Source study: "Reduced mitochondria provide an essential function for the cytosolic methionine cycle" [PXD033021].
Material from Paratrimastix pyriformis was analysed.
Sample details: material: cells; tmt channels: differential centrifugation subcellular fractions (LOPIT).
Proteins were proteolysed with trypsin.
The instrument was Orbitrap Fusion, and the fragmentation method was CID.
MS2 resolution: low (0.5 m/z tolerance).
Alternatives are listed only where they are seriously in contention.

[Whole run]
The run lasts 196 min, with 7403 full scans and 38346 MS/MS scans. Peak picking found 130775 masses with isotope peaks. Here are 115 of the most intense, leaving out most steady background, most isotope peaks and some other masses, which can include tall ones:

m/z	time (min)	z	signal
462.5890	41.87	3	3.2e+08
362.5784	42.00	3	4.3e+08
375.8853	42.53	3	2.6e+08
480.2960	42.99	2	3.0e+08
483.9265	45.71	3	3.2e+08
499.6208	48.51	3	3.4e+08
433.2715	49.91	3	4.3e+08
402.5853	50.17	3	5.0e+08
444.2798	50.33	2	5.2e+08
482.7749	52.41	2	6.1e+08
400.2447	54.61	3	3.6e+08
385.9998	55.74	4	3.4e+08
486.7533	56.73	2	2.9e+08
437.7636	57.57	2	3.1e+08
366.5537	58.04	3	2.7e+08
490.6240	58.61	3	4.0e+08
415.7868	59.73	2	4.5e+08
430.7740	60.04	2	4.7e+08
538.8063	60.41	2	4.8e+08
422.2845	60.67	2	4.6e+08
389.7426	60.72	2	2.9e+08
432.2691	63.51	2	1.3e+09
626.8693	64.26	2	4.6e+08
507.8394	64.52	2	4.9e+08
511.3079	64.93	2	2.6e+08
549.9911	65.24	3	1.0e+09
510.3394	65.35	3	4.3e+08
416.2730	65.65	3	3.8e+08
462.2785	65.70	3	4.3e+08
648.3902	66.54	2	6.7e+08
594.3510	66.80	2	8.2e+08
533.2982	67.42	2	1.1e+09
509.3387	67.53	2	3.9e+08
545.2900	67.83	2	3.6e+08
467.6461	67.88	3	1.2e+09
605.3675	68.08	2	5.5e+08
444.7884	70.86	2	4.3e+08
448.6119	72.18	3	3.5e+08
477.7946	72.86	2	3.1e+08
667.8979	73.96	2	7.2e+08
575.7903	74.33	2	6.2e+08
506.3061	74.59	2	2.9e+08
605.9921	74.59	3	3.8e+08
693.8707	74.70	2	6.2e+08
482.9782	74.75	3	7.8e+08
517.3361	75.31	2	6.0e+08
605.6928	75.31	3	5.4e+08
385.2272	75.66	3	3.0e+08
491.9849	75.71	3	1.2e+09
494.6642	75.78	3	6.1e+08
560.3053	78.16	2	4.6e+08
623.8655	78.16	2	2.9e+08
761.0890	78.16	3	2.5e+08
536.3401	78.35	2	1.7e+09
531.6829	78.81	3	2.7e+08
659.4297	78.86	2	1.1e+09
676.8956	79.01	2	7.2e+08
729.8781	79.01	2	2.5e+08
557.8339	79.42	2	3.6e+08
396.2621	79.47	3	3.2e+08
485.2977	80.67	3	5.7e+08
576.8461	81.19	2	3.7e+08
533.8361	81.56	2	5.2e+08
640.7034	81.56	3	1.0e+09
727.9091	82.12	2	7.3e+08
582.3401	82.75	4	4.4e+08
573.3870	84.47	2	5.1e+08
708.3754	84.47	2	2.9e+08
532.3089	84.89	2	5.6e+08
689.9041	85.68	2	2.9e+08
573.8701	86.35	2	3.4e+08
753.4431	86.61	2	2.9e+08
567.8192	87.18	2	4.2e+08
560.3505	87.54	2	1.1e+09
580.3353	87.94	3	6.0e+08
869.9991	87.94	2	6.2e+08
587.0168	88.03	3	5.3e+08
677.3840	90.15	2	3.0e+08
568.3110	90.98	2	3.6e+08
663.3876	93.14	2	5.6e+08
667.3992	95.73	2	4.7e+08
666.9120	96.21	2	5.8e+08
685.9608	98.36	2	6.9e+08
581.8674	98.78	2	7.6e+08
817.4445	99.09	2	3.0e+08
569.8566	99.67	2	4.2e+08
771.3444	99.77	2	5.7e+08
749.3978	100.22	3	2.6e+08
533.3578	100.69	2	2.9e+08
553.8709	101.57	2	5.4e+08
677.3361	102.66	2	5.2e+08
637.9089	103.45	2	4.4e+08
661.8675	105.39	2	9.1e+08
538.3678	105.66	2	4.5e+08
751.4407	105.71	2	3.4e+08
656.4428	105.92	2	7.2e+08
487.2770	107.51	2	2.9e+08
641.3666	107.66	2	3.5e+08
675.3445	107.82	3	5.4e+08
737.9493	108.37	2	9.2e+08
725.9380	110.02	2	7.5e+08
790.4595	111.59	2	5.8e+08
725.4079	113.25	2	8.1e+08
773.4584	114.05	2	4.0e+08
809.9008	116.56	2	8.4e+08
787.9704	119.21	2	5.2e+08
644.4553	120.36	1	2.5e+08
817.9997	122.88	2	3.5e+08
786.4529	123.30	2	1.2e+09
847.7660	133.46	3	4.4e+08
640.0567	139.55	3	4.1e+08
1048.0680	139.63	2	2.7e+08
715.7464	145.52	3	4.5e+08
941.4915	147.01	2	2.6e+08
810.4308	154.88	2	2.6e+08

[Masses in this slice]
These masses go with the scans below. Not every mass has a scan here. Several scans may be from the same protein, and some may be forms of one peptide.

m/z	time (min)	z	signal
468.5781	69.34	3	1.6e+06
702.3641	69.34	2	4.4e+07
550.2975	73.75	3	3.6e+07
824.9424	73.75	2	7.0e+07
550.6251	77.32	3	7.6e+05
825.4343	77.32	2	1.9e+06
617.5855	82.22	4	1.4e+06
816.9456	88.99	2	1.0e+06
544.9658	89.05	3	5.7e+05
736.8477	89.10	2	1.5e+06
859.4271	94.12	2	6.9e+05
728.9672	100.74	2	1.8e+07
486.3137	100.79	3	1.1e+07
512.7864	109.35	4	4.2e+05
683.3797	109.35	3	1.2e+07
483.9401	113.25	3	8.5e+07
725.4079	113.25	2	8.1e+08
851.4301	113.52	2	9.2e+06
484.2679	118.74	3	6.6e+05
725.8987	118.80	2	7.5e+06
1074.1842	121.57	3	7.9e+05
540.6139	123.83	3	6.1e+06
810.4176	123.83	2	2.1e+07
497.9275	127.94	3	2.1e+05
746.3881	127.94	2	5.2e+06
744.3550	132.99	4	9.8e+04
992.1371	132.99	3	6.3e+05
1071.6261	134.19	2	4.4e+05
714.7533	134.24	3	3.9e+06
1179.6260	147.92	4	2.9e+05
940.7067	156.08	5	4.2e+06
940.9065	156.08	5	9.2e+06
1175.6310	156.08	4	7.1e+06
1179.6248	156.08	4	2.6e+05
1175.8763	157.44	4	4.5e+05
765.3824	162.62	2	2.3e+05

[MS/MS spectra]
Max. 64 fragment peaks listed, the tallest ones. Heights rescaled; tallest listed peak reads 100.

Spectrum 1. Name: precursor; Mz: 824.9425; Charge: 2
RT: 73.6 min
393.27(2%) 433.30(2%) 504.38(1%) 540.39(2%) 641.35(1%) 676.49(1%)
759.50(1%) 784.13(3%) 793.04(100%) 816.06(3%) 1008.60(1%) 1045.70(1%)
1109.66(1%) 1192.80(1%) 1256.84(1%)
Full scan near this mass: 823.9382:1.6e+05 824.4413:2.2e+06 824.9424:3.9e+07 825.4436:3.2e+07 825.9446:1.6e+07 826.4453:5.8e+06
Top candidate: (tmt)-YFTGQM(ox)TAAGK(tmt)
Confidence in the match: fairly confident
Source protein: NAD(P) transhydrogenase, mitochondrial (PAPYR_8461, B0F474)
Peaks accounted for: precursor-H2O^2 at 816.06; b(1) at 393.27; b(2) at 540.39; y(3) at 504.38

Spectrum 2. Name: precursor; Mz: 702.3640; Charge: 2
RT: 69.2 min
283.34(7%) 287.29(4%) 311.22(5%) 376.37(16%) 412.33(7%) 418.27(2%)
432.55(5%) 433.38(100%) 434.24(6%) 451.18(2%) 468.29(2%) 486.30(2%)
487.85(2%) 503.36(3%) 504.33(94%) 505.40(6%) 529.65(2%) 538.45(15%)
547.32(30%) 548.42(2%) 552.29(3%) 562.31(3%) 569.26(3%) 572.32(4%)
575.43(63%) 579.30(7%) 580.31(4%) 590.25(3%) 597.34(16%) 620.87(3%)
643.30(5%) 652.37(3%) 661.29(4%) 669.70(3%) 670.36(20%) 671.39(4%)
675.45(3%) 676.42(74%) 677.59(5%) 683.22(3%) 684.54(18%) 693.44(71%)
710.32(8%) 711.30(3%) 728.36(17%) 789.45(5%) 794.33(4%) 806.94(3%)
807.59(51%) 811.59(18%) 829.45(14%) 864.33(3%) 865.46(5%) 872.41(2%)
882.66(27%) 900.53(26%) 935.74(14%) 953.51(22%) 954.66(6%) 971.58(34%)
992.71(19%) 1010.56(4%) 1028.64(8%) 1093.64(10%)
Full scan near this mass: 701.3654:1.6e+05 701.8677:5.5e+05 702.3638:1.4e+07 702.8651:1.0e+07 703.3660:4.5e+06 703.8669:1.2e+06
Top candidate: YFTGQMTAAGK(tmt)
Confidence in the match: confident
Source protein: NAD(P) transhydrogenase, mitochondrial (PAPYR_8461, B0F474)
Peaks accounted for: y(2) at 433.38; y(3) at 504.33; y(5) at 676.42; precursor-H2O^2 at 693.44; y(4) at 575.43; y(6) at 807.59; b(9) at 971.58; y(9)^2 at 547.32; b(8) at 900.53; b(9)-H2O at 953.51; y(8) at 992.71; b(6) at 728.36; y(1) at 376.37; b(5) at 597.34; y(9)-H2O^2 at 538.45; y(7) at 935.74; b(7) at 829.45; y(9) at 1093.64; b(6)-H2O at 710.32; b(10) at 1028.64; b(5)-H2O at 579.30; b(3) at 412.33; a(2) at 283.34; b(9)-H2O 13C at 954.66; y(2) 13C at 434.24; y(3) 13C at 505.40; b(2) at 311.22; y(5) 13C at 677.59; y(6)-H2O at 789.45; b(10)-H2O at 1010.56

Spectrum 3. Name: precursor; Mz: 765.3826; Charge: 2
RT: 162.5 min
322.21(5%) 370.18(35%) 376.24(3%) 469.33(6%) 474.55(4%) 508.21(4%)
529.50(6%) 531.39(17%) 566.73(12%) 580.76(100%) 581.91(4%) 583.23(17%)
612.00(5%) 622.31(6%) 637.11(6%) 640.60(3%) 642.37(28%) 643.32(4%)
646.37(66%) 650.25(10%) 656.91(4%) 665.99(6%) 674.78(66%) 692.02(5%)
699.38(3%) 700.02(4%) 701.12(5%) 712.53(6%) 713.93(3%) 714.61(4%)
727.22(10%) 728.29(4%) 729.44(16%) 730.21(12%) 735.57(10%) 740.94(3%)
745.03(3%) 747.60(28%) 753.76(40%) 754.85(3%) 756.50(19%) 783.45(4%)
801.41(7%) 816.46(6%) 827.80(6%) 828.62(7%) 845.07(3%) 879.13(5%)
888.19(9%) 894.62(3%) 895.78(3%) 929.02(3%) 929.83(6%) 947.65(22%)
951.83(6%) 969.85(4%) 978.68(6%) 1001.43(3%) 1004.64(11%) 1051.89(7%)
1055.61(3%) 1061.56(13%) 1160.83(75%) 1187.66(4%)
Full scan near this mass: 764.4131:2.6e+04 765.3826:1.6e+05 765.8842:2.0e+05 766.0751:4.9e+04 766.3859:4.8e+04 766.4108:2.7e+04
Top candidate: (tmt)-LDALSSMGGVMGY
Confidence in the match: confident
Source protein: NAD(P) transhydrogenase, mitochondrial (PAPYR_8461, B0F474)
Peaks accounted for: b(10) at 1160.83; y(3) at 370.18; b(4) at 642.37; b(7) at 947.65; precursor-H2O^2 at 756.50; y(6) at 583.23; b(5) at 729.44; b(9) at 1061.56; b(8) at 1004.64; y(9) at 888.19; y(8) at 801.41; y(4) at 469.33; b(3) at 529.50; b(6) at 816.46; y(5)-H2O at 508.21; y(8)-H2O at 783.45; b(4) 13C at 643.32; y(12) at 1187.66; y(10) at 1001.43

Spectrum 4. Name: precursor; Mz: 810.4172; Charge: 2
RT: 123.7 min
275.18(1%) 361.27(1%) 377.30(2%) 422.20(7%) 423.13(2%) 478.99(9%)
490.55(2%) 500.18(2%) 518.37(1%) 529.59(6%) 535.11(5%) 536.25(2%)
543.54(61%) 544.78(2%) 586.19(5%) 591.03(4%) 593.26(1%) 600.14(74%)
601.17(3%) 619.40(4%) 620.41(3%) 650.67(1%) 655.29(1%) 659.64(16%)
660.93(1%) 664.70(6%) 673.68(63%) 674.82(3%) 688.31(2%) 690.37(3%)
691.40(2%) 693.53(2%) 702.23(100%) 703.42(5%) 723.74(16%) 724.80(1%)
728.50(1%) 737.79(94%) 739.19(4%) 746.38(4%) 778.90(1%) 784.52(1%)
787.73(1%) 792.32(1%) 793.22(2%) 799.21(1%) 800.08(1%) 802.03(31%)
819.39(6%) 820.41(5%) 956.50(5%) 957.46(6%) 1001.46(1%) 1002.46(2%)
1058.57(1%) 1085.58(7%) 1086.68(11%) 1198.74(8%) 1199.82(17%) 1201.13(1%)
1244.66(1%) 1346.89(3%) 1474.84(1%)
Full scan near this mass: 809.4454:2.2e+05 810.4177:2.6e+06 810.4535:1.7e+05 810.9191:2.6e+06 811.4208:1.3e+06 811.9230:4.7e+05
Top candidate: (tmt)-FIEAEHELFGAQ
Confidence in the match: confident
Source protein: NAD(P) transhydrogenase, mitochondrial (PAPYR_8461, B0F474)
Peaks accounted for: b(10)^2 at 702.23; b(11)^2 at 737.79; b(8)^2 at 600.14; b(9)^2 at 673.68; b(7)^2 at 543.54; b(6)^2 at 478.99; b(8) at 1198.74; y(4) at 422.20; b(7) at 1085.58; b(5) at 819.39; b(6) at 956.50; b(3) at 619.40; b(4) at 690.37; y(4) 13C at 423.13; b(4) 13C at 691.40; y(3) at 275.18

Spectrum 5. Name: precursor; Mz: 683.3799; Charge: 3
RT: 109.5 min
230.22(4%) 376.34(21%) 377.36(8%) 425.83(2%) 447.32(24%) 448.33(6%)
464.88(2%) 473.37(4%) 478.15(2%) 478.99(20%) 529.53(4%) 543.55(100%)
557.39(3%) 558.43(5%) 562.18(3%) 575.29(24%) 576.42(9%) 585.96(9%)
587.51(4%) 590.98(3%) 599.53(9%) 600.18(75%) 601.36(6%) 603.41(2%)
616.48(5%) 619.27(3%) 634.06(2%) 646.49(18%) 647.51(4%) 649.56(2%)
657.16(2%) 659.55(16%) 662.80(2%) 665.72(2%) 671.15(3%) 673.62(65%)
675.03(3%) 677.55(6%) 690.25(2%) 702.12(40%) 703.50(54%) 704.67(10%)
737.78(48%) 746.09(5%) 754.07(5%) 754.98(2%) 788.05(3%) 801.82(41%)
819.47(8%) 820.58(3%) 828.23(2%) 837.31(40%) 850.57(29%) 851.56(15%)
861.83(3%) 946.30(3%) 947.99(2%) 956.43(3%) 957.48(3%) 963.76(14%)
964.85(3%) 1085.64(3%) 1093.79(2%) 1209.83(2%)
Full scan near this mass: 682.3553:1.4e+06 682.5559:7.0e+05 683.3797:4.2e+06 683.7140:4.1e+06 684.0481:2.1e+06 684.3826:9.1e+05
Compared with scan 4, this peptide measures about 428.30 Da heavier. Recurring here: that scan's b(6), b(6)^2, b(7), b(7)^2, b(8)^2, b(9)^2, b(10)^2 and b(11)^2. Shifted by that mass: scan 4's y(3) to 703.50 (y(5) here), y(4) to 850.57 (y(6) here).
Top candidate: (tmt)-FIEAEHELFGAQAK(tmt)
Confidence in the match: confident
Source protein: NAD(P) transhydrogenase, mitochondrial (PAPYR_8461, B0F474)
Peaks accounted for: b(7)^2 at 543.55; b(8)^2 at 600.18; b(9)^2 at 673.62; y(5) at 703.50; b(11)^2 at 737.78; b(12)^2 at 801.82; b(13)^2 at 837.31; b(10)^2 at 702.12; y(6) at 850.57; y(3) at 575.29; y(2) at 447.32; y(1) at 376.34; b(6)^2 at 478.99; y(4) at 646.49; y(6) 13C at 851.56; y(7) at 963.76; y(5) 13C at 704.67; y(3) 13C at 576.42; b(5) at 819.47; y(2) 13C at 448.33; y(3)-NH3 at 558.43; y(4) 13C at 647.51; y(7) 13C at 964.85; b(5) 13C at 820.58; b(7) at 1085.64; b(6) at 956.43; y(3)-H2O at 557.39; y(6)^2 at 425.83

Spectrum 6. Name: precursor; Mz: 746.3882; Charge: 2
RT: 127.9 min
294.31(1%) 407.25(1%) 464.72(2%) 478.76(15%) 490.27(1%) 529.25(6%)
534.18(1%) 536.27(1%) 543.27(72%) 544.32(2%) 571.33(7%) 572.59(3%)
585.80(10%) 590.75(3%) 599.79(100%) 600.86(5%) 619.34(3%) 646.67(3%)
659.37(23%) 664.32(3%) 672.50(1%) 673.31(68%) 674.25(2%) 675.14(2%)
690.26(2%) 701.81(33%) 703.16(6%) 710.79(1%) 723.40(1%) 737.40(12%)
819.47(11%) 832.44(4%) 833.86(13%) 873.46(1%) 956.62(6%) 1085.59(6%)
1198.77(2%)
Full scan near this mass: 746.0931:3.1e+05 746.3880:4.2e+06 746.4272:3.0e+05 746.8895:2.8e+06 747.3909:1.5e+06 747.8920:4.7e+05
Compared with scan 4, the neutral mass is about 128.06 Da lighter. Shared peaks include that scan's b(5), b(6), b(6)^2, b(7), b(7)^2, b(8), b(8)^2 and b(10)^2.
Top candidate: (tmt)-FIEAEHELFGA
Confidence in the match: confident
Source protein: NAD(P) transhydrogenase, mitochondrial (PAPYR_8461, B0F474)
Peaks accounted for: b(8)^2 at 599.79; b(7)^2 at 543.27; y(6) at 673.31; b(10)^2 at 701.81; b(6)^2 at 478.76; precursor-H2O^2 at 737.40; b(5) at 819.47; b(7) at 1085.59; b(6) at 956.62; b(3) at 619.34; b(9)-H2O^2 at 664.32; b(8) at 1198.77; y(6) 13C at 674.25; y(4) at 407.25

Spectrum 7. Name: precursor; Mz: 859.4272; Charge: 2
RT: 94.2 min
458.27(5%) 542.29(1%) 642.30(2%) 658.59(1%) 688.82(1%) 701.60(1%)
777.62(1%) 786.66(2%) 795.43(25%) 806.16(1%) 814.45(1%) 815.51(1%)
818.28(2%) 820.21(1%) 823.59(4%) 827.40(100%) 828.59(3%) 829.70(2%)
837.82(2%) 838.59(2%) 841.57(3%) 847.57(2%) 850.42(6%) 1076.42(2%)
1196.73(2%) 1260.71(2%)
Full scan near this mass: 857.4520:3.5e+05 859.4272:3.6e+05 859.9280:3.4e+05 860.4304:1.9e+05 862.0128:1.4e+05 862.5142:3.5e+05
Top candidate: (tmt)-LDALSSM(ox)GGVM(ox)GYR
Confidence in the match: tentative
Source protein: NAD(P) transhydrogenase, mitochondrial (PAPYR_8461, B0F474), if the peptide is right
Peaks accounted for: precursor-H2O^2 at 850.42; b(2) at 458.27; y(12) at 1260.71; y(4) at 542.29

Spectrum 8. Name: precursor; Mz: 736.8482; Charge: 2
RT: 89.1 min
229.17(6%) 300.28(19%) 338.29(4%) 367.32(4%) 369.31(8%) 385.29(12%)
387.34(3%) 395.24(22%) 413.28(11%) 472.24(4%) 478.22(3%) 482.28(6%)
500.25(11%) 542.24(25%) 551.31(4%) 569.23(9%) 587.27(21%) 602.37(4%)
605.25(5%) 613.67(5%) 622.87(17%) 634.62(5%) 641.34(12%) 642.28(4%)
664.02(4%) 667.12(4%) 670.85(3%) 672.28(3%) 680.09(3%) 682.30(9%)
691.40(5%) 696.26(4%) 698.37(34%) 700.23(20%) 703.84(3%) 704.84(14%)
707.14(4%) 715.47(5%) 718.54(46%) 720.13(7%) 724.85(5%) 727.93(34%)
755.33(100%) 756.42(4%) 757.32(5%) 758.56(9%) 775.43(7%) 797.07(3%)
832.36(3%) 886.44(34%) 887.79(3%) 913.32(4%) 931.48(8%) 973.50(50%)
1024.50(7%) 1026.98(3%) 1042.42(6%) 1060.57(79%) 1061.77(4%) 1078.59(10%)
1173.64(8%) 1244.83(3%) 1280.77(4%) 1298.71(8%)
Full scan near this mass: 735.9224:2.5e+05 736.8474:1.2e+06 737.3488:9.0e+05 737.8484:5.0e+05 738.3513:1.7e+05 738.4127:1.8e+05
Top candidate: LDALSSMGGVM(ox)GYR
Confidence in the match: confident
Source protein: NAD(P) transhydrogenase, mitochondrial (PAPYR_8461, B0F474)
Peaks accounted for: y(7) at 755.33; y(10) at 1060.57; y(9) at 973.50; b(7) at 718.54; y(6) at 698.37; precursor-H2O^2 at 727.93; y(8) at 886.44; y(4) at 542.24; y(3) or b(4)-H2O at 395.24; b(6) at 587.27; b(7)-H2O at 700.23; b(3) at 300.28; y(12)^2 at 622.87; a(4) at 385.29; y(5) at 641.34; b(4) at 413.28; b(5) at 500.25; b(11) at 1078.59; b(6)-H2O at 569.23; b(13) at 1298.71; y(11) at 1173.64; b(10) at 931.48; b(8) at 775.43; b(2) at 229.17; y(10)-H2O at 1042.42; b(5)-H2O at 482.28; b(8)-H2O at 757.32; y(5) 13C at 642.28; y(10) 13C at 1061.77; a(5) at 472.24; y(7) 13C at 756.42; y(2) at 338.29; b(9) at 832.36

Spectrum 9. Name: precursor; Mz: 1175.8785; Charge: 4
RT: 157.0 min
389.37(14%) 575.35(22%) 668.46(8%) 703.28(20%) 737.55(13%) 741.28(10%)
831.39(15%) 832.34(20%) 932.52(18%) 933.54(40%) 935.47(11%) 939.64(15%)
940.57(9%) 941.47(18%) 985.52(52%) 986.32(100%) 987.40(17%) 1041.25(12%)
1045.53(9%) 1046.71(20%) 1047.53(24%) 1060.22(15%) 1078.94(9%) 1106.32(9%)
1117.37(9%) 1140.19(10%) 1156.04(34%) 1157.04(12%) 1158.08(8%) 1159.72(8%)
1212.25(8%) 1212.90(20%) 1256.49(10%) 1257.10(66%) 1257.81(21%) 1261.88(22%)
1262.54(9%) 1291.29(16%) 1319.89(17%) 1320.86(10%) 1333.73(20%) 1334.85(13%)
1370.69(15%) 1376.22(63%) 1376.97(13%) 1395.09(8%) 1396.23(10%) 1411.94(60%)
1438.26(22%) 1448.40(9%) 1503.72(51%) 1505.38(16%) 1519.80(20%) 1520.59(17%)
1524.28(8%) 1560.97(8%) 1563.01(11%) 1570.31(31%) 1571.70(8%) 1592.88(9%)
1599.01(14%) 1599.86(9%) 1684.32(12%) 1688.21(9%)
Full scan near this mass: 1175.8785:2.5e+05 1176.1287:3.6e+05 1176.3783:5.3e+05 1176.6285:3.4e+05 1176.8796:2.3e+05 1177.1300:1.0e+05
Top candidate: (tmt)-APILITTPMVQSMK(tmt)PGSVIVDLASETGGNC(cam)QLTQQGETIR selected as M+1
Confidence in the match: tentative
Other possibilities: (tmt)-APILITTPMVQSMK(tmt)PGSVIVDLASETGGN(deam)C(cam)QLTQQGETIR, doubtful; (tmt)-APILITTPMVQ(deam)SMK(tmt)PGSVIVDLASETGGNC(cam)QLTQQGETIR, doubtful
Source protein: NAD(P) transhydrogenase, mitochondrial (PAPYR_8461, B0F474), if the peptide is right
Peaks accounted for (best match): b(22)^2 at 1376.22; b(14)^2 at 985.52; b(18)^2 at 1156.04; b(26)^2 at 1570.31; b(20)^2 at 1261.88; y(5) at 575.35; y(11) at 1333.73; y(6) at 703.28; b(25)^2 at 1519.80; y(8) at 932.52; b(7) at 939.64; y(7) at 831.39; y(3) at 389.37; y(11) 13C at 1334.85; b(5) at 737.55; b(29)^2 at 1684.32; b(17)^2 at 1106.32; y(9) at 1045.53; b(7) 13C at 940.57; b(19)^2 at 1212.25; b(26)-H2O^2 at 1560.97; b(11) at 1395.09

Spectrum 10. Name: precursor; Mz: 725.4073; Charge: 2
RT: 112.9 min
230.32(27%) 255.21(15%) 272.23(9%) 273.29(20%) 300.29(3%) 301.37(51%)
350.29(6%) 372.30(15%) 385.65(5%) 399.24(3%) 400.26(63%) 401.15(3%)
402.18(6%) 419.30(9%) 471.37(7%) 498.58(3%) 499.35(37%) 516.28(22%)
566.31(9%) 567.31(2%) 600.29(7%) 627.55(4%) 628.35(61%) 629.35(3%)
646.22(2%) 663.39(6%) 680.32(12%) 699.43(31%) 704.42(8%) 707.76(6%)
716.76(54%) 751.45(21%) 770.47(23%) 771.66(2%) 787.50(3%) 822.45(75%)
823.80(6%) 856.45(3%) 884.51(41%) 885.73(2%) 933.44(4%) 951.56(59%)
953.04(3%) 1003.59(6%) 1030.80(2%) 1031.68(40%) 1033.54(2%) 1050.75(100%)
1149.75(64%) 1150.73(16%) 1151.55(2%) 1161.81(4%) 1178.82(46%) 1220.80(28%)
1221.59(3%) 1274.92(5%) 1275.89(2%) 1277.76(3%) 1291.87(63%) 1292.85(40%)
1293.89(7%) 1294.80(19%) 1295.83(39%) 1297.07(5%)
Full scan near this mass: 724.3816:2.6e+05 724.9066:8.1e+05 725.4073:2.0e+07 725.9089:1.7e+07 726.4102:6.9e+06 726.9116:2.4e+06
Top candidate: (tmt)-AVVEAANFFPR
Confidence in the match: confident
Source protein: NAD(P) transhydrogenase, mitochondrial (PAPYR_8461, B0F474)
Peaks accounted for: y(9) at 1050.75; y(7) at 822.45; y(10) at 1149.75; b(2) at 400.26; b(4) at 628.35; y(8) at 951.56; precursor-H2O^2 at 716.76; b(1) at 301.37; b(9) at 1178.82; b(7) at 884.51; b(8) at 1031.68; b(3) at 499.35; b(5) at 699.43; b(6) at 770.47; y(6) at 751.45; a(1) at 273.29; y(10) 13C at 1150.73; a(2) at 372.30; y(2)-NH3 at 255.21; y(5) at 680.32; y(2) at 272.23; y(4) at 566.31; y(3) at 419.30; a(4) at 600.29; a(3) at 471.37; a(8) at 1003.59; y(5)-NH3 at 663.39; y(3)-NH3 at 402.18; y(8)-H2O at 933.44; b(9)-NH3 at 1161.81; b(2) 13C at 401.15; b(4) 13C at 629.35; y(9)-NH3 at 1033.54; b(6) 13C at 771.66; y(4) 13C at 567.31

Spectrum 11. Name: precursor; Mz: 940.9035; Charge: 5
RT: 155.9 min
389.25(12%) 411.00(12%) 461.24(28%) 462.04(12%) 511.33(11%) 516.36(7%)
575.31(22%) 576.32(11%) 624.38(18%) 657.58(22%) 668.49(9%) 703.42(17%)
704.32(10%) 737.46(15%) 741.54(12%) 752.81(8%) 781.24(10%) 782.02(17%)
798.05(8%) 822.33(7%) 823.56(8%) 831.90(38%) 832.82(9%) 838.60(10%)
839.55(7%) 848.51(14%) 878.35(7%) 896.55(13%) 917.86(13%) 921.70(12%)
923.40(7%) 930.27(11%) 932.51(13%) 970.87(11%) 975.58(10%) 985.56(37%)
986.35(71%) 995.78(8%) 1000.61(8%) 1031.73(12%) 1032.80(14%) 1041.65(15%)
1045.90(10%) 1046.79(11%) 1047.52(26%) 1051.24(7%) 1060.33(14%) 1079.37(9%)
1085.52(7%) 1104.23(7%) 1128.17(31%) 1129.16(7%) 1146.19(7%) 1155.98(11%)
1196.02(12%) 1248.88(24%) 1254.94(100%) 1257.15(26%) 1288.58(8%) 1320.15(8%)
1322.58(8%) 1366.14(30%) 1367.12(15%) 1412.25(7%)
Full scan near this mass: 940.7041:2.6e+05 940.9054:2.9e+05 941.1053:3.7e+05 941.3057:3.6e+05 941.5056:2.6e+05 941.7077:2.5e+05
Top candidate: (tmt)-APILITTPMVQSMK(tmt)PGSVIVDLASETGGNC(cam)QLTQQGETIR selected as M+1
Confidence in the match: fairly confident
Source protein: NAD(P) transhydrogenase, mitochondrial (PAPYR_8461, B0F474)
Peaks accounted for: y(15)^2 at 831.90; b(14)^2 at 985.56; y(26)^2 at 1366.14; y(5) at 575.31; b(4) at 624.38; y(6) at 703.42; b(5) at 737.46; y(16)^2 at 896.55; y(8) at 932.51; b(7)-H2O at 921.70; y(3) at 389.25; y(22)^2 at 1196.02; y(5) 13C at 576.32; b(3) at 511.33; b(18)^2 at 1155.98; y(18)^2 at 975.58; y(6) 13C at 704.32; b(6) at 838.60; y(24)^2 at 1288.58; y(13)^2 at 752.81

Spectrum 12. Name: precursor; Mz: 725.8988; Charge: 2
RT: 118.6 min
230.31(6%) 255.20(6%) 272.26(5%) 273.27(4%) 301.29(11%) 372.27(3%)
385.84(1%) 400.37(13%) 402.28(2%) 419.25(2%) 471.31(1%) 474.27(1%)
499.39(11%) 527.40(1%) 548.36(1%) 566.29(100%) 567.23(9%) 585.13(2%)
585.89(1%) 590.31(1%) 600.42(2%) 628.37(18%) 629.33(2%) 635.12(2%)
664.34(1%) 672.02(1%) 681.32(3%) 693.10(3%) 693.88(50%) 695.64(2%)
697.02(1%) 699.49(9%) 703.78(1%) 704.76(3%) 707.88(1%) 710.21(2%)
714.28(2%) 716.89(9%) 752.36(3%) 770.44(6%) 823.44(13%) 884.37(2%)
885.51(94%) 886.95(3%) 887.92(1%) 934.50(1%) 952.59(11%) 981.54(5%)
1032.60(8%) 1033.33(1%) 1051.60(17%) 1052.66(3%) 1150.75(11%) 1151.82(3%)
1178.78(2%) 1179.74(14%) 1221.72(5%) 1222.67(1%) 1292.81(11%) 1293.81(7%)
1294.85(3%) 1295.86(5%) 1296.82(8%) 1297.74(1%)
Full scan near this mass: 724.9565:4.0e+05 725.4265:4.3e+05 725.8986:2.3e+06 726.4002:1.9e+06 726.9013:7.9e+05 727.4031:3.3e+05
Relative to scan 10, the neutral mass is about 0.98 Da heavier. The peaks in common include scan 10's b(1), b(2), b(3), b(4), b(5), b(6), y(2) and y(4).
Top candidate: (tmt)-AVVEAAN(deam)FFPR
Confidence in the match: confident
Source protein: NAD(P) transhydrogenase, mitochondrial (PAPYR_8461, B0F474)
Peaks accounted for: y(4) at 566.29; b(7) at 885.51; b(4) at 628.37; y(9) at 1051.60; b(9) at 1179.74; b(2) at 400.37; y(7) at 823.44; y(8) at 952.59; y(10) at 1150.75; b(3) at 499.39; b(1) at 301.29; b(5) at 699.49; y(4) 13C at 567.23; precursor-H2O^2 at 716.89; b(8) at 1032.60; y(2)-NH3 at 255.20; b(6) at 770.44; y(2) at 272.26; y(6) at 752.36; a(2) at 372.27; y(10) 13C at 1151.82; y(9) 13C at 1052.66; b(4) 13C at 629.33

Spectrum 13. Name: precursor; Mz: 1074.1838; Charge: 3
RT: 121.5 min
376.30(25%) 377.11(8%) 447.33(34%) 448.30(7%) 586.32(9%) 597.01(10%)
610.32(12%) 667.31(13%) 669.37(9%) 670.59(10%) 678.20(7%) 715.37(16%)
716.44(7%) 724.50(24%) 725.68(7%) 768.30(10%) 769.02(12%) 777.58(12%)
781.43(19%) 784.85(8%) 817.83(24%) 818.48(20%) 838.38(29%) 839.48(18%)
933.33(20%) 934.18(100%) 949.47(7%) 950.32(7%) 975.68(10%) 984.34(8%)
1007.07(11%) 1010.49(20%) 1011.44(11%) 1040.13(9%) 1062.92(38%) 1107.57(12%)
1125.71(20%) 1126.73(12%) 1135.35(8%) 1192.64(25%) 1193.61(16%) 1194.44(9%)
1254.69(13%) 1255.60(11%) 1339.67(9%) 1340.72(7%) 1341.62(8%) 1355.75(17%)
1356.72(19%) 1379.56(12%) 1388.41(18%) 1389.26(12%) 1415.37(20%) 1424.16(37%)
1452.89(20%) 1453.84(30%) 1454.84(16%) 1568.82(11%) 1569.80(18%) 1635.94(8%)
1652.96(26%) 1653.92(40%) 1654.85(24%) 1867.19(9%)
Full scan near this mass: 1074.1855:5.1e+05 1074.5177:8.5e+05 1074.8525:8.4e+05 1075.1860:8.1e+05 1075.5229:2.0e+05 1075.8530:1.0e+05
Top candidate: (tmt)-DQIESM(ox)GGEFLTVNVTEDGN(deam)GGGGYAK(tmt)
Confidence in the match: fairly confident
Source protein: NAD(P) transhydrogenase, mitochondrial (PAPYR_8461, B0F474)
Peaks accounted for: y(2) at 447.33; y(7) at 838.38; b(13) at 1652.96; b(9) at 1192.64; y(1) at 376.30; y(5) at 724.50; y(10) or b(19)-H2O^2 at 1125.71; b(11) at 1452.89; y(9) at 1010.49; y(6) at 781.43; y(7) 13C at 839.48; y(12) at 1355.75; b(9) 13C at 1193.61; b(4) at 715.37; y(11) at 1254.69; y(4) at 667.31; b(12)^2 at 777.58; y(3) at 610.32; y(10)-H2O at 1107.57; y(14) at 1568.82; y(9) 13C at 1011.44; y(11) 13C at 1255.60; b(10)^2 at 670.59; b(9)^2 at 597.01; b(3) at 586.32; b(10) at 1339.67; y(1) 13C at 377.11; b(16)^2 at 984.34; b(13)-NH3 at 1635.94; y(14)^2 at 784.85; y(12)^2 at 678.20; y(5) 13C at 725.68; b(6) at 949.47; b(4) 13C at 716.44; y(2) 13C at 448.30; b(10) 13C at 1340.72

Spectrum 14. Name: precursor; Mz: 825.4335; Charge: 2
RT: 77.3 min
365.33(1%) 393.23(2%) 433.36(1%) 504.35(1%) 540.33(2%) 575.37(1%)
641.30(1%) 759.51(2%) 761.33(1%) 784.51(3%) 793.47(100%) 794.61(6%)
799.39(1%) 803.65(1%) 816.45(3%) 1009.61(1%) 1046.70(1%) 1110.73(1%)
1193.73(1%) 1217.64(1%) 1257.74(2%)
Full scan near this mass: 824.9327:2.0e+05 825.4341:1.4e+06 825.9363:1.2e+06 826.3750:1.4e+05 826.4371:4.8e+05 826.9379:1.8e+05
Against scan 1, the neutral mass is about 0.98 Da heavier. Shared peaks include scan 1's b(1), b(2) and y(3).
Top candidate: (tmt)-YFTGQ(deam)M(ox)TAAGK(tmt)
Confidence in the match: fairly confident
Source protein: NAD(P) transhydrogenase, mitochondrial (PAPYR_8461, B0F474)
Peaks accounted for: precursor-H2O^2 at 816.45; b(2) at 540.33; b(1) at 393.23; y(2) at 433.36; y(4) at 575.37; y(3) at 504.35; b(9) at 1217.64; a(1) at 365.33

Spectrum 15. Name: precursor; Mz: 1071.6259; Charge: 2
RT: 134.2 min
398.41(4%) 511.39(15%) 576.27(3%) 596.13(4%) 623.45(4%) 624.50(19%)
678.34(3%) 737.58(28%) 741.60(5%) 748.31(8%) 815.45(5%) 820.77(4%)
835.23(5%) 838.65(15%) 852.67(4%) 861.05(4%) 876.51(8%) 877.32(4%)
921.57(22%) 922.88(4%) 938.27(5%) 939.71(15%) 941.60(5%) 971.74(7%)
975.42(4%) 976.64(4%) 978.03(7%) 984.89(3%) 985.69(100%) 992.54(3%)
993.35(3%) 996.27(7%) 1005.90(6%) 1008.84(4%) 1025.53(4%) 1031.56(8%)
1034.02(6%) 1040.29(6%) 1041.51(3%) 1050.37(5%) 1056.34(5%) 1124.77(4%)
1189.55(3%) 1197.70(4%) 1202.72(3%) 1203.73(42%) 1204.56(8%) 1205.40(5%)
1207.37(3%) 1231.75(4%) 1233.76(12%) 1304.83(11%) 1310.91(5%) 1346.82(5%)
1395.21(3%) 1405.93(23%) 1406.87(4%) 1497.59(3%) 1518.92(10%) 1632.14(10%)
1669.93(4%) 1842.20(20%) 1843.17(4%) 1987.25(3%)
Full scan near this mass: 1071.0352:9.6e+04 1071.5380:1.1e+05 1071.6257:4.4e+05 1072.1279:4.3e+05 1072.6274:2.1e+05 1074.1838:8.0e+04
Top candidate: (tmt)-APILITTPMVQSMK(tmt)PG
Confidence in the match: confident
Source protein: NAD(P) transhydrogenase, mitochondrial (PAPYR_8461, B0F474)
Peaks accounted for: b(14)^2 at 985.69; y(9) at 1203.73; b(5) at 737.58; y(11) at 1405.93; y(15)^2 or b(7)-H2O at 921.57; y(15) at 1842.20; b(4) at 624.50; b(7) at 939.71; b(3) at 511.39; b(6) at 838.65; y(10) at 1304.83; y(12) at 1518.92; y(13) at 1632.14; y(5) at 748.31; y(9) 13C at 1204.56; y(6) at 876.51; y(15) 13C at 1843.17; y(6) 13C at 877.32; b(6)-H2O at 820.77; b(2) at 398.41; a(8) at 1008.84; y(11) 13C at 1406.87

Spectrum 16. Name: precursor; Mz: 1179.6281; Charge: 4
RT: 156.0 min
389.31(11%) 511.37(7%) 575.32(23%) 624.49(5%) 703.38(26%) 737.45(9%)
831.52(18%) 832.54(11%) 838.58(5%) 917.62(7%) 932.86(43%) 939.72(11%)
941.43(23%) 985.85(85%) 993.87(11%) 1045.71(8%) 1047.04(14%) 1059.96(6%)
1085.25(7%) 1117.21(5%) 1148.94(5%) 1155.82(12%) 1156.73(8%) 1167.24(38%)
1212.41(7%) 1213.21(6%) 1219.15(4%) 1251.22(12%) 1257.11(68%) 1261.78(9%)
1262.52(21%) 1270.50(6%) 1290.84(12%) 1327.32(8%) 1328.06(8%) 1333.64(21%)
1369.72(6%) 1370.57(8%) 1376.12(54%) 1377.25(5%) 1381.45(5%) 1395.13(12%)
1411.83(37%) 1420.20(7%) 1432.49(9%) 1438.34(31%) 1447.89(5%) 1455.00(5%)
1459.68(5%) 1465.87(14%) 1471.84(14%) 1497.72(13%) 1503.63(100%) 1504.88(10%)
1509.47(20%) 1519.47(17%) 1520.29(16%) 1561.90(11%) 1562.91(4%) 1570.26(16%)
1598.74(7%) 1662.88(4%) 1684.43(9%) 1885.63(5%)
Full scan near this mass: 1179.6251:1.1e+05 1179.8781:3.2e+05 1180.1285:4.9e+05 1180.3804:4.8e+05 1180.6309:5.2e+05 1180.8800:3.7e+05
Relative to scan 15, the neutral mass is about 2573.25 Da heavier. Shared peaks include that scan's b(3), b(4), b(5), b(6) and b(7).
Top candidate: (tmt)-APILITTPMVQSM(ox)K(tmt)PGSVIVDLASETGGNC(cam)QLTQQGETIR
Confidence in the match: tentative
Other possibilities: (tmt)-APILITTPM(ox)VQSMK(tmt)PGSVIVDLASETGGNC(cam)QLTQQGETIR, doubtful
Source protein: NAD(P) transhydrogenase, mitochondrial (PAPYR_8461, B0F474)
Peaks accounted for (best match): y(8) at 932.86; y(6) at 703.38; y(5) at 575.32; y(11) at 1333.64; y(7) at 831.52; y(3) at 389.31; y(7) 13C at 832.54; y(14) at 1561.90; b(7) at 939.72; b(14)^2 at 993.87; b(5) at 737.45; y(9) at 1045.71; b(3) at 511.37; b(6) at 838.58; y(12) at 1447.89; b(4) at 624.49; y(15) at 1662.88; y(14) 13C at 1562.91

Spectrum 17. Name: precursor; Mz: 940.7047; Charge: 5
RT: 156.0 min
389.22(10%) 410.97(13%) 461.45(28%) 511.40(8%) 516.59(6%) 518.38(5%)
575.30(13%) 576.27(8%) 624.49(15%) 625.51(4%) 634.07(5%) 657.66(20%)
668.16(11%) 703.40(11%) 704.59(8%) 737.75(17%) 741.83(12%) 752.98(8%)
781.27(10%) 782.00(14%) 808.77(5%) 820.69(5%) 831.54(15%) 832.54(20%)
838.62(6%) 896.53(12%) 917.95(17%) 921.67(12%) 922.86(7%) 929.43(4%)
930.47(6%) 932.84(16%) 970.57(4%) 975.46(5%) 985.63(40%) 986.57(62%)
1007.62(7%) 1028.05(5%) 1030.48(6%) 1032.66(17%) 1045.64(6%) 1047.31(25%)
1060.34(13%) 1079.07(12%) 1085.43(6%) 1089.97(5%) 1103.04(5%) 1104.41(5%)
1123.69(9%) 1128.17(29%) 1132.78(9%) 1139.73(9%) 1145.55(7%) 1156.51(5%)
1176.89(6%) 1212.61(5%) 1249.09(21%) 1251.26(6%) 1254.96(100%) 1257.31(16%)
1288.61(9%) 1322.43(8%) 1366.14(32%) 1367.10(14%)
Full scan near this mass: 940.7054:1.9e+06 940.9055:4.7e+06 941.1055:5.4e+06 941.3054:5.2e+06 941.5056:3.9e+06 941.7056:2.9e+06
Relative to scan 15, the neutral mass is about 2557.25 Da heavier. The peaks in common include scan 15's b(3), b(4), b(5), b(6) and b(14)^2.
Top candidate: (tmt)-APILITTPMVQSMK(tmt)PGSVIVDLASETGGNC(cam)QLTQQGETIR
Confidence in the match: confident
Source protein: NAD(P) transhydrogenase, mitochondrial (PAPYR_8461, B0F474)
Peaks accounted for: b(14)^2 at 985.63; y(26)^2 at 1366.14; b(5) at 737.75; b(4) at 624.49; y(7) at 831.54; y(5) at 575.30; b(7)-H2O at 921.67; y(16)^2 at 896.53; y(6) at 703.40; y(3) at 389.22; y(13)^2 at 752.98; b(3) at 511.40; b(7)-H2O 13C at 922.86; y(30)^3 at 1145.55; b(6) at 838.62; y(9) at 1045.64; y(18)^2 at 975.46; b(6)-H2O at 820.69; y(4) at 518.38; b(4) 13C at 625.51

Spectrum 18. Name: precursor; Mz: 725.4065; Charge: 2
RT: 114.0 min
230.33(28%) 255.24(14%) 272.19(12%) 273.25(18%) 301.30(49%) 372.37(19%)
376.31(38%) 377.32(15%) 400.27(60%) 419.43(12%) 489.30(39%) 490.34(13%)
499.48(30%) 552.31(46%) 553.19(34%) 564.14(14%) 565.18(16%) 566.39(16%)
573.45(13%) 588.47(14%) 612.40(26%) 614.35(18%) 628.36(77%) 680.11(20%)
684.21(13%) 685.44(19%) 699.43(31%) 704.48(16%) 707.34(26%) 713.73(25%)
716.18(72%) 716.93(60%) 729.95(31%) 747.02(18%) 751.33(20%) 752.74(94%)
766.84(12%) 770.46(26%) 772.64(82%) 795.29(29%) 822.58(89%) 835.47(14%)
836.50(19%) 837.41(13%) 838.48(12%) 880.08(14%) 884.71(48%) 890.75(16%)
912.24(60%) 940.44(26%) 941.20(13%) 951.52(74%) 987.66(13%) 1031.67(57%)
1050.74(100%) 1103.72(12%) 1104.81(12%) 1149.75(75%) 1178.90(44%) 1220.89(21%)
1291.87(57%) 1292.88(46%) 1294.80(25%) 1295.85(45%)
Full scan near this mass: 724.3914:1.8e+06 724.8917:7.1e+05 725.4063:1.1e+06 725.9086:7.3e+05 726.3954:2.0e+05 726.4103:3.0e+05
The same precursor as scan 10. Shared peaks include that scan's y(2), y(3), y(4), y(6), y(7), y(8), y(9) and y(10).
Top candidate: (tmt)-AVVEAANFFPR
Confidence in the match: confident
Source protein: NAD(P) transhydrogenase, mitochondrial (PAPYR_8461, B0F474)
Peaks accounted for: y(9) at 1050.74; y(7) at 822.58; b(4) at 628.36; y(10) at 1149.75; y(8) at 951.52; precursor-H2O^2 at 716.18; b(2) at 400.27; b(8) at 1031.67; b(1) at 301.30; b(7) at 884.71; b(9) at 1178.90; y(6)^2 at 376.31; b(5) at 699.43; b(3) at 499.48; b(6) at 770.46; y(6) at 751.33; a(2) at 372.37; a(1) at 273.25; y(4) at 566.39; y(2)-NH3 at 255.24; y(3) at 419.43; y(2) at 272.19

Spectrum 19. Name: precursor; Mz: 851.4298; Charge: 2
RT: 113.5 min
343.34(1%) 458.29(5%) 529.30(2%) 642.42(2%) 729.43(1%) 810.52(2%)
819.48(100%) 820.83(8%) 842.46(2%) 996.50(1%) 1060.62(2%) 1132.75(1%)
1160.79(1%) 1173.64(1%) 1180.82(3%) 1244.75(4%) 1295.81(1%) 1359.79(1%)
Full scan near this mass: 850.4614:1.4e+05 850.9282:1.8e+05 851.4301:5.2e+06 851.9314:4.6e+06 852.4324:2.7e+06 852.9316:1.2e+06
Top candidate: (tmt)-LDALSSMGGVM(ox)GYR
Confidence in the match: leaning
Other possibilities: (tmt)-LDALSSM(ox)GGVMGYR, doubtful
Source protein: NAD(P) transhydrogenase, mitochondrial (PAPYR_8461, B0F474)
Peaks accounted for (best match): b(2) at 458.29; y(12) at 1244.75; precursor-H2O^2 at 842.46; b(10) at 1160.79; b(1) at 343.34

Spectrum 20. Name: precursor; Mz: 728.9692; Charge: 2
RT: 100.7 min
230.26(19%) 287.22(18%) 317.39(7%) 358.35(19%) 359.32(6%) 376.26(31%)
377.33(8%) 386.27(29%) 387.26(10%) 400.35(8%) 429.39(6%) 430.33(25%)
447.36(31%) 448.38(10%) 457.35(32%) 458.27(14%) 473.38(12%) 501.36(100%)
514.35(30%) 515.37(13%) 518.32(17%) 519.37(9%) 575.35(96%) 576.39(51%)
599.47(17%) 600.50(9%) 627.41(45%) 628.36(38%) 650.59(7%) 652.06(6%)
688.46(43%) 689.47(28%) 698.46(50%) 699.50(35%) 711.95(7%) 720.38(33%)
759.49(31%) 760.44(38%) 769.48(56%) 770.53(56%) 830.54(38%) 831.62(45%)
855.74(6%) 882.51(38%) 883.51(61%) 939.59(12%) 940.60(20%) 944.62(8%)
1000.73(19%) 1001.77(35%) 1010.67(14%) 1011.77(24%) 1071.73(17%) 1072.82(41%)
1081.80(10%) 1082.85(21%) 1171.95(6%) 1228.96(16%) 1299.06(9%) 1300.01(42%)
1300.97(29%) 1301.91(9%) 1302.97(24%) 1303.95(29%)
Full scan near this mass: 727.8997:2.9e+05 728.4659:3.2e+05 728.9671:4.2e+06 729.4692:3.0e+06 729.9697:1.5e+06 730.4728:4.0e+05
Top candidate: (tmt)-GVAGLAAIGAAK(tmt)
Confidence in the match: confident
Source protein: NAD(P) transhydrogenase, mitochondrial (PAPYR_8461, B0F474)
Peaks accounted for: y(4) at 575.35; b(7) at 769.48; b(6) at 698.46; b(5) at 627.41; y(5) at 688.46; y(7) at 830.54; b(8) at 882.51; b(3) at 457.35; y(1) at 376.26; y(6) at 759.49; y(2) at 447.36; b(4) at 514.35; b(2) at 386.27; y(2)-NH3 at 430.33; a(2) or y(1)-H2O at 358.35; y(9) at 1000.73; b(1) at 287.22; a(5) at 599.47; y(10) at 1071.73; y(3) at 518.32; b(10) at 1010.67; b(3) 13C at 458.27; b(4) 13C at 515.37; b(9) at 939.59; b(11) at 1081.80; y(2) 13C at 448.38; b(2) 13C at 387.26; y(1) 13C at 377.33

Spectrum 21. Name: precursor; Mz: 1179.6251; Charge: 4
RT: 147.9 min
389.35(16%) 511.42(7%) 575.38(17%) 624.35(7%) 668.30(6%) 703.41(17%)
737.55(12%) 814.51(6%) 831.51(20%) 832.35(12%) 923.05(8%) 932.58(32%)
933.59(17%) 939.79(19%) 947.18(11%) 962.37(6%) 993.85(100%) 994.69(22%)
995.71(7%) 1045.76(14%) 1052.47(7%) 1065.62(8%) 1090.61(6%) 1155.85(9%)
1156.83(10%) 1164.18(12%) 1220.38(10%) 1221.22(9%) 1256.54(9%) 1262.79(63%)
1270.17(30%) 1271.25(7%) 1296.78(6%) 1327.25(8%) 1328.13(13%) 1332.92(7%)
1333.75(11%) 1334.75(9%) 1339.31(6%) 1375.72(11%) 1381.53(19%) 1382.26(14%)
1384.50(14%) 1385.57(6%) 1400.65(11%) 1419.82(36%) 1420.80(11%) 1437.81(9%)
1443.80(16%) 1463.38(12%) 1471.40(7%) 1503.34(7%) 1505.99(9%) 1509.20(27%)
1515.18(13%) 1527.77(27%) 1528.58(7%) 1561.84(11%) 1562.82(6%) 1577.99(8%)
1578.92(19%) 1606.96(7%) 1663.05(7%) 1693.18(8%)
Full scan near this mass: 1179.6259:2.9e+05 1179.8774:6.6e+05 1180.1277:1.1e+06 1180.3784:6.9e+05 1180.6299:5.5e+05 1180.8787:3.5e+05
Compared with scan 17, the neutral mass is about 15.98 Da heavier. The peaks in common include scan 17's b(3), b(5), y(3), y(5), y(6), y(7) and y(9). Shifted by that mass, divided by the ion's charge: scan 17's b(14)^2 to 993.85.
Top candidate: (tmt)-APILITTPM(ox)VQSMK(tmt)PGSVIVDLASETGGNC(cam)QLTQQGETIR
Confidence in the match: tentative
Other possibilities: (tmt)-APILITTPMVQSM(ox)K(tmt)PGSVIVDLASETGGNC(cam)QLTQQGETIR, doubtful
Source protein: NAD(P) transhydrogenase, mitochondrial (PAPYR_8461, B0F474)
Peaks accounted for (best match): b(14)^2 at 993.85; b(23)^2 at 1419.82; y(8) at 932.58; b(20)^2 at 1270.17; b(25)^2 at 1527.77; y(7) at 831.51; b(7) at 939.79; y(8) 13C at 933.59; y(6) at 703.41; y(5) at 575.38; y(3) at 389.35; y(9) at 1045.76; y(7) 13C at 832.35; b(5) at 737.55; y(14) at 1561.84; y(11) at 1333.75; b(19)^2 at 1220.38; y(11) 13C at 1334.75; b(26)^2 at 1577.99; y(15) at 1663.05; b(3) at 511.42; y(7)-NH3 at 814.51; y(14) 13C at 1562.82

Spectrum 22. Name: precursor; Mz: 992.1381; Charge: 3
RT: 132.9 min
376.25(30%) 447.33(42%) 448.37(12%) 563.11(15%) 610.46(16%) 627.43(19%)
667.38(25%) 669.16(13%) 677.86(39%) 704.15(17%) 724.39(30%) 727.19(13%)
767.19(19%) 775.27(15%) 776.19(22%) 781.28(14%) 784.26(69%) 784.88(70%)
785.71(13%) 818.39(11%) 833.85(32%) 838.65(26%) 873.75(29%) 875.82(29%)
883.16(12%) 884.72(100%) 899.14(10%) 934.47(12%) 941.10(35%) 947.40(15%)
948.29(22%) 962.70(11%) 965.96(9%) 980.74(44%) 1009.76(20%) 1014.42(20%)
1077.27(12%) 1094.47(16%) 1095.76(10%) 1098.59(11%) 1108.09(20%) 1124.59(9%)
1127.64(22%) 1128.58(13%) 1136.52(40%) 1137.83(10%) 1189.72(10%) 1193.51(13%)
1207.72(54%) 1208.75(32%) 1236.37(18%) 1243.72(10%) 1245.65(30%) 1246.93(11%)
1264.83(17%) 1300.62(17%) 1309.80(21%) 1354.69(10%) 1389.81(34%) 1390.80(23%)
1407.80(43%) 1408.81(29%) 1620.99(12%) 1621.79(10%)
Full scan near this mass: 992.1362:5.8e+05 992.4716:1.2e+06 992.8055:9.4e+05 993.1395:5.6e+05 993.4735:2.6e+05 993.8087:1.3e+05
Against scan 13, the neutral mass is about 246.14 Da lighter. The peaks in common include scan 13's y(1), y(2), y(3), y(4), y(5) and y(12)^2.
Top candidate: DQIESMGGEFLTVNVTEDGNGGGGYAK(tmt)
Confidence in the match: confident
Source protein: NAD(P) transhydrogenase, mitochondrial (PAPYR_8461, B0F474)
Peaks accounted for: y(16)^2 at 884.72; y(14)^2 at 784.26; b(11) at 1207.72; b(13) at 1407.80; y(2) at 447.33; y(21)^2 at 1136.52; y(12)^2 at 677.86; y(17)^2 at 941.10; y(15)^2 at 833.85; b(11) 13C at 1208.75; y(5) at 724.39; y(1) at 376.25; b(13) 13C at 1408.81; y(4) at 667.38; y(24)^2 at 1309.80; y(18)^2 at 1014.42; y(11)^2 at 627.43; b(25)^2 at 1264.83; y(3) at 610.46; b(10) at 1094.47; b(9) at 947.40; y(8)-H2O at 934.47; y(2) 13C at 448.37; b(8) at 818.39; y(20)-H2O^2 at 1098.59; y(12) at 1354.69; y(10) at 1124.59

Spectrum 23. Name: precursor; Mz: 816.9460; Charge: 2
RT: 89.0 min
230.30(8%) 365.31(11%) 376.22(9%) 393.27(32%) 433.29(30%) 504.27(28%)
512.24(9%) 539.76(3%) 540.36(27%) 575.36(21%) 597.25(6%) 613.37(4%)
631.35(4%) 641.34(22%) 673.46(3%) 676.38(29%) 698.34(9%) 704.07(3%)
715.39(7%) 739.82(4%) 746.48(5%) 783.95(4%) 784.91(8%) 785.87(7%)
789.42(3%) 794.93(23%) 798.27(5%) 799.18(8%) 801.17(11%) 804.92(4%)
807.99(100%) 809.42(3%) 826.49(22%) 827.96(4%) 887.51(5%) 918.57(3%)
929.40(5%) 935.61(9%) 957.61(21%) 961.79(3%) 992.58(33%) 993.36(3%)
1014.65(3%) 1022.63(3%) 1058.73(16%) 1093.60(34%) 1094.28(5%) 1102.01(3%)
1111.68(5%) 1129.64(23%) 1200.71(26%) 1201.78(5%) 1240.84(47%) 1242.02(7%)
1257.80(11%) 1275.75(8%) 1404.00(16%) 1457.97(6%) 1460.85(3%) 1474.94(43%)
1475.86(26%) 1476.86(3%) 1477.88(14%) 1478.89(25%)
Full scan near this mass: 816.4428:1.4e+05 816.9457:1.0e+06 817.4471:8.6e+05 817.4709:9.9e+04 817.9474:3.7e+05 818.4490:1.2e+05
Relative to scan 2, this peptide measures about 229.16 Da heavier. Shared peaks include scan 2's y(1), y(2), y(3), y(4), y(5), y(7), y(8) and y(9). Moved by the same mass: that scan's b(2) to 540.36, b(3) to 641.34, b(5) to 826.49, b(6) to 957.61, b(7) to 1058.73.
Top candidate: (tmt)-YFTGQMTAAGK(tmt)
Confidence in the match: confident
Source protein: NAD(P) transhydrogenase, mitochondrial (PAPYR_8461, B0F474)
Peaks accounted for: precursor-H2O^2 at 807.99; y(10) at 1240.84; y(9) at 1093.60; y(8) at 992.58; b(1) at 393.27; y(2) at 433.29; y(5) at 676.38; y(3) at 504.27; b(2) at 540.36; b(9) at 1200.71; b(8) at 1129.64; b(5) at 826.49; b(3) at 641.34; y(4) at 575.36; b(6) at 957.61; b(7) at 1058.73; b(10) at 1257.80; a(1) at 365.31; b(4) at 698.34; a(2) at 512.24; y(7) at 935.61; y(1) at 376.22; y(10) 13C at 1242.02; b(8)-H2O at 1111.68; b(9) 13C at 1201.78; a(3) at 613.37; b(5)-NH3 at 809.42; y(7)-NH3 at 918.57; y(6)-H2O at 789.42

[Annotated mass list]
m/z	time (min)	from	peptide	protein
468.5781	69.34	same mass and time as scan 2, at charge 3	YFTGQMTAAGK(tmt)	NAD(P) transhydrogenase, mitochondrial (B0F474)
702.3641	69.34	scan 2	YFTGQMTAAGK(tmt)	NAD(P) transhydrogenase, mitochondrial (B0F474)
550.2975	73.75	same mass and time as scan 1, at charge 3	(tmt)-YFTGQM(ox)TAAGK(tmt)	NAD(P) transhydrogenase, mitochondrial (B0F474)
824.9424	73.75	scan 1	(tmt)-YFTGQM(ox)TAAGK(tmt)	NAD(P) transhydrogenase, mitochondrial (B0F474)
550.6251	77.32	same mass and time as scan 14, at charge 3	(tmt)-YFTGQ(deam)M(ox)TAAGK(tmt)	NAD(P) transhydrogenase, mitochondrial (B0F474)
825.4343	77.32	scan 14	(tmt)-YFTGQ(deam)M(ox)TAAGK(tmt)	NAD(P) transhydrogenase, mitochondrial (B0F474)
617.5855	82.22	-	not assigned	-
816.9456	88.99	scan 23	(tmt)-YFTGQMTAAGK(tmt)	NAD(P) transhydrogenase, mitochondrial (B0F474)
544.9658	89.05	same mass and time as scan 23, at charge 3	(tmt)-YFTGQMTAAGK(tmt)	NAD(P) transhydrogenase, mitochondrial (B0F474)
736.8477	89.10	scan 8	LDALSSMGGVM(ox)GYR	NAD(P) transhydrogenase, mitochondrial (B0F474)
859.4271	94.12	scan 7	(tmt)-LDALSSM(ox)GGVM(ox)GYR (uncertain)	NAD(P) transhydrogenase, mitochondrial (B0F474), if the peptide is right
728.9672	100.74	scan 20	(tmt)-GVAGLAAIGAAK(tmt)	NAD(P) transhydrogenase, mitochondrial (B0F474)
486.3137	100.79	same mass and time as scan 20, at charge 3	(tmt)-GVAGLAAIGAAK(tmt)	NAD(P) transhydrogenase, mitochondrial (B0F474)
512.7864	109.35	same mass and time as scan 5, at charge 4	(tmt)-FIEAEHELFGAQAK(tmt)	NAD(P) transhydrogenase, mitochondrial (B0F474)
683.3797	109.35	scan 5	(tmt)-FIEAEHELFGAQAK(tmt)	NAD(P) transhydrogenase, mitochondrial (B0F474)
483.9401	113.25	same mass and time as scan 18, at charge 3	(tmt)-AVVEAANFFPR	NAD(P) transhydrogenase, mitochondrial (B0F474)
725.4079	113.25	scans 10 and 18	(tmt)-AVVEAANFFPR	NAD(P) transhydrogenase, mitochondrial (B0F474)
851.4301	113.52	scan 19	(tmt)-LDALSSMGGVM(ox)GYR (site uncertain)	NAD(P) transhydrogenase, mitochondrial (B0F474)
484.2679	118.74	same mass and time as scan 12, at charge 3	(tmt)-AVVEAAN(deam)FFPR	NAD(P) transhydrogenase, mitochondrial (B0F474)
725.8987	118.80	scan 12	(tmt)-AVVEAAN(deam)FFPR	NAD(P) transhydrogenase, mitochondrial (B0F474)
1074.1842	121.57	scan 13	(tmt)-DQIESM(ox)GGEFLTVNVTEDGN(deam)GGGGYAK(tmt)	NAD(P) transhydrogenase, mitochondrial (B0F474)
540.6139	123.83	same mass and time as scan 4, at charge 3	(tmt)-FIEAEHELFGAQ	NAD(P) transhydrogenase, mitochondrial (B0F474)
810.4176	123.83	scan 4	(tmt)-FIEAEHELFGAQ	NAD(P) transhydrogenase, mitochondrial (B0F474)
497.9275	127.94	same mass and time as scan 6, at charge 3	(tmt)-FIEAEHELFGA	NAD(P) transhydrogenase, mitochondrial (B0F474)
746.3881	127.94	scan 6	(tmt)-FIEAEHELFGA	NAD(P) transhydrogenase, mitochondrial (B0F474)
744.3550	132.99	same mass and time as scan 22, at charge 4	DQIESMGGEFLTVNVTEDGNGGGGYAK(tmt)	NAD(P) transhydrogenase, mitochondrial (B0F474)
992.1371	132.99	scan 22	DQIESMGGEFLTVNVTEDGNGGGGYAK(tmt)	NAD(P) transhydrogenase, mitochondrial (B0F474)
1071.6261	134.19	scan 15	(tmt)-APILITTPMVQSMK(tmt)PG	NAD(P) transhydrogenase, mitochondrial (B0F474)
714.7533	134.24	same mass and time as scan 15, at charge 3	(tmt)-APILITTPMVQSMK(tmt)PG	NAD(P) transhydrogenase, mitochondrial (B0F474)
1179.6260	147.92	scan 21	(tmt)-APILITTPM(ox)VQSMK(tmt)PGSVIVDLASETGGNC(cam)QLTQQGETIR (site uncertain)	NAD(P) transhydrogenase, mitochondrial (B0F474)
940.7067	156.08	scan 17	(tmt)-APILITTPMVQSMK(tmt)PGSVIVDLASETGGNC(cam)QLTQQGETIR	NAD(P) transhydrogenase, mitochondrial (B0F474)
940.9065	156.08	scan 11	(tmt)-APILITTPMVQSMK(tmt)PGSVIVDLASETGGNC(cam)QLTQQGETIR selected as M+1	NAD(P) transhydrogenase, mitochondrial (B0F474)
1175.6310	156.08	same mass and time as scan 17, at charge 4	(tmt)-APILITTPMVQSMK(tmt)PGSVIVDLASETGGNC(cam)QLTQQGETIR	NAD(P) transhydrogenase, mitochondrial (B0F474)
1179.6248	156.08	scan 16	(tmt)-APILITTPMVQSM(ox)K(tmt)PGSVIVDLASETGGNC(cam)QLTQQGETIR (site uncertain)	NAD(P) transhydrogenase, mitochondrial (B0F474)
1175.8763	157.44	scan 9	(tmt)-APILITTPMVQSMK(tmt)PGSVIVDLASETGGNC(cam)QLTQQGETIR selected as M+1 (uncertain)	NAD(P) transhydrogenase, mitochondrial (B0F474), if the peptide is right
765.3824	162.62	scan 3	(tmt)-LDALSSMGGVMGY	NAD(P) transhydrogenase, mitochondrial (B0F474)

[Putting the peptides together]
- Scans 1, 2, 3, 4, 5, 6, 8, 10, 11, 12, 13, 14, 15, 16, 17, 18, 19, 20, 21, 22 and 23: 11 peptides of NAD(P) transhydrogenase, mitochondrial (PAPYR_8461, B0F474). These scans cover residues 668-703, 715-726, 743-769, 775-788 and 804-843 of its 1151 residues. Scans 7 and 9 may belong here too.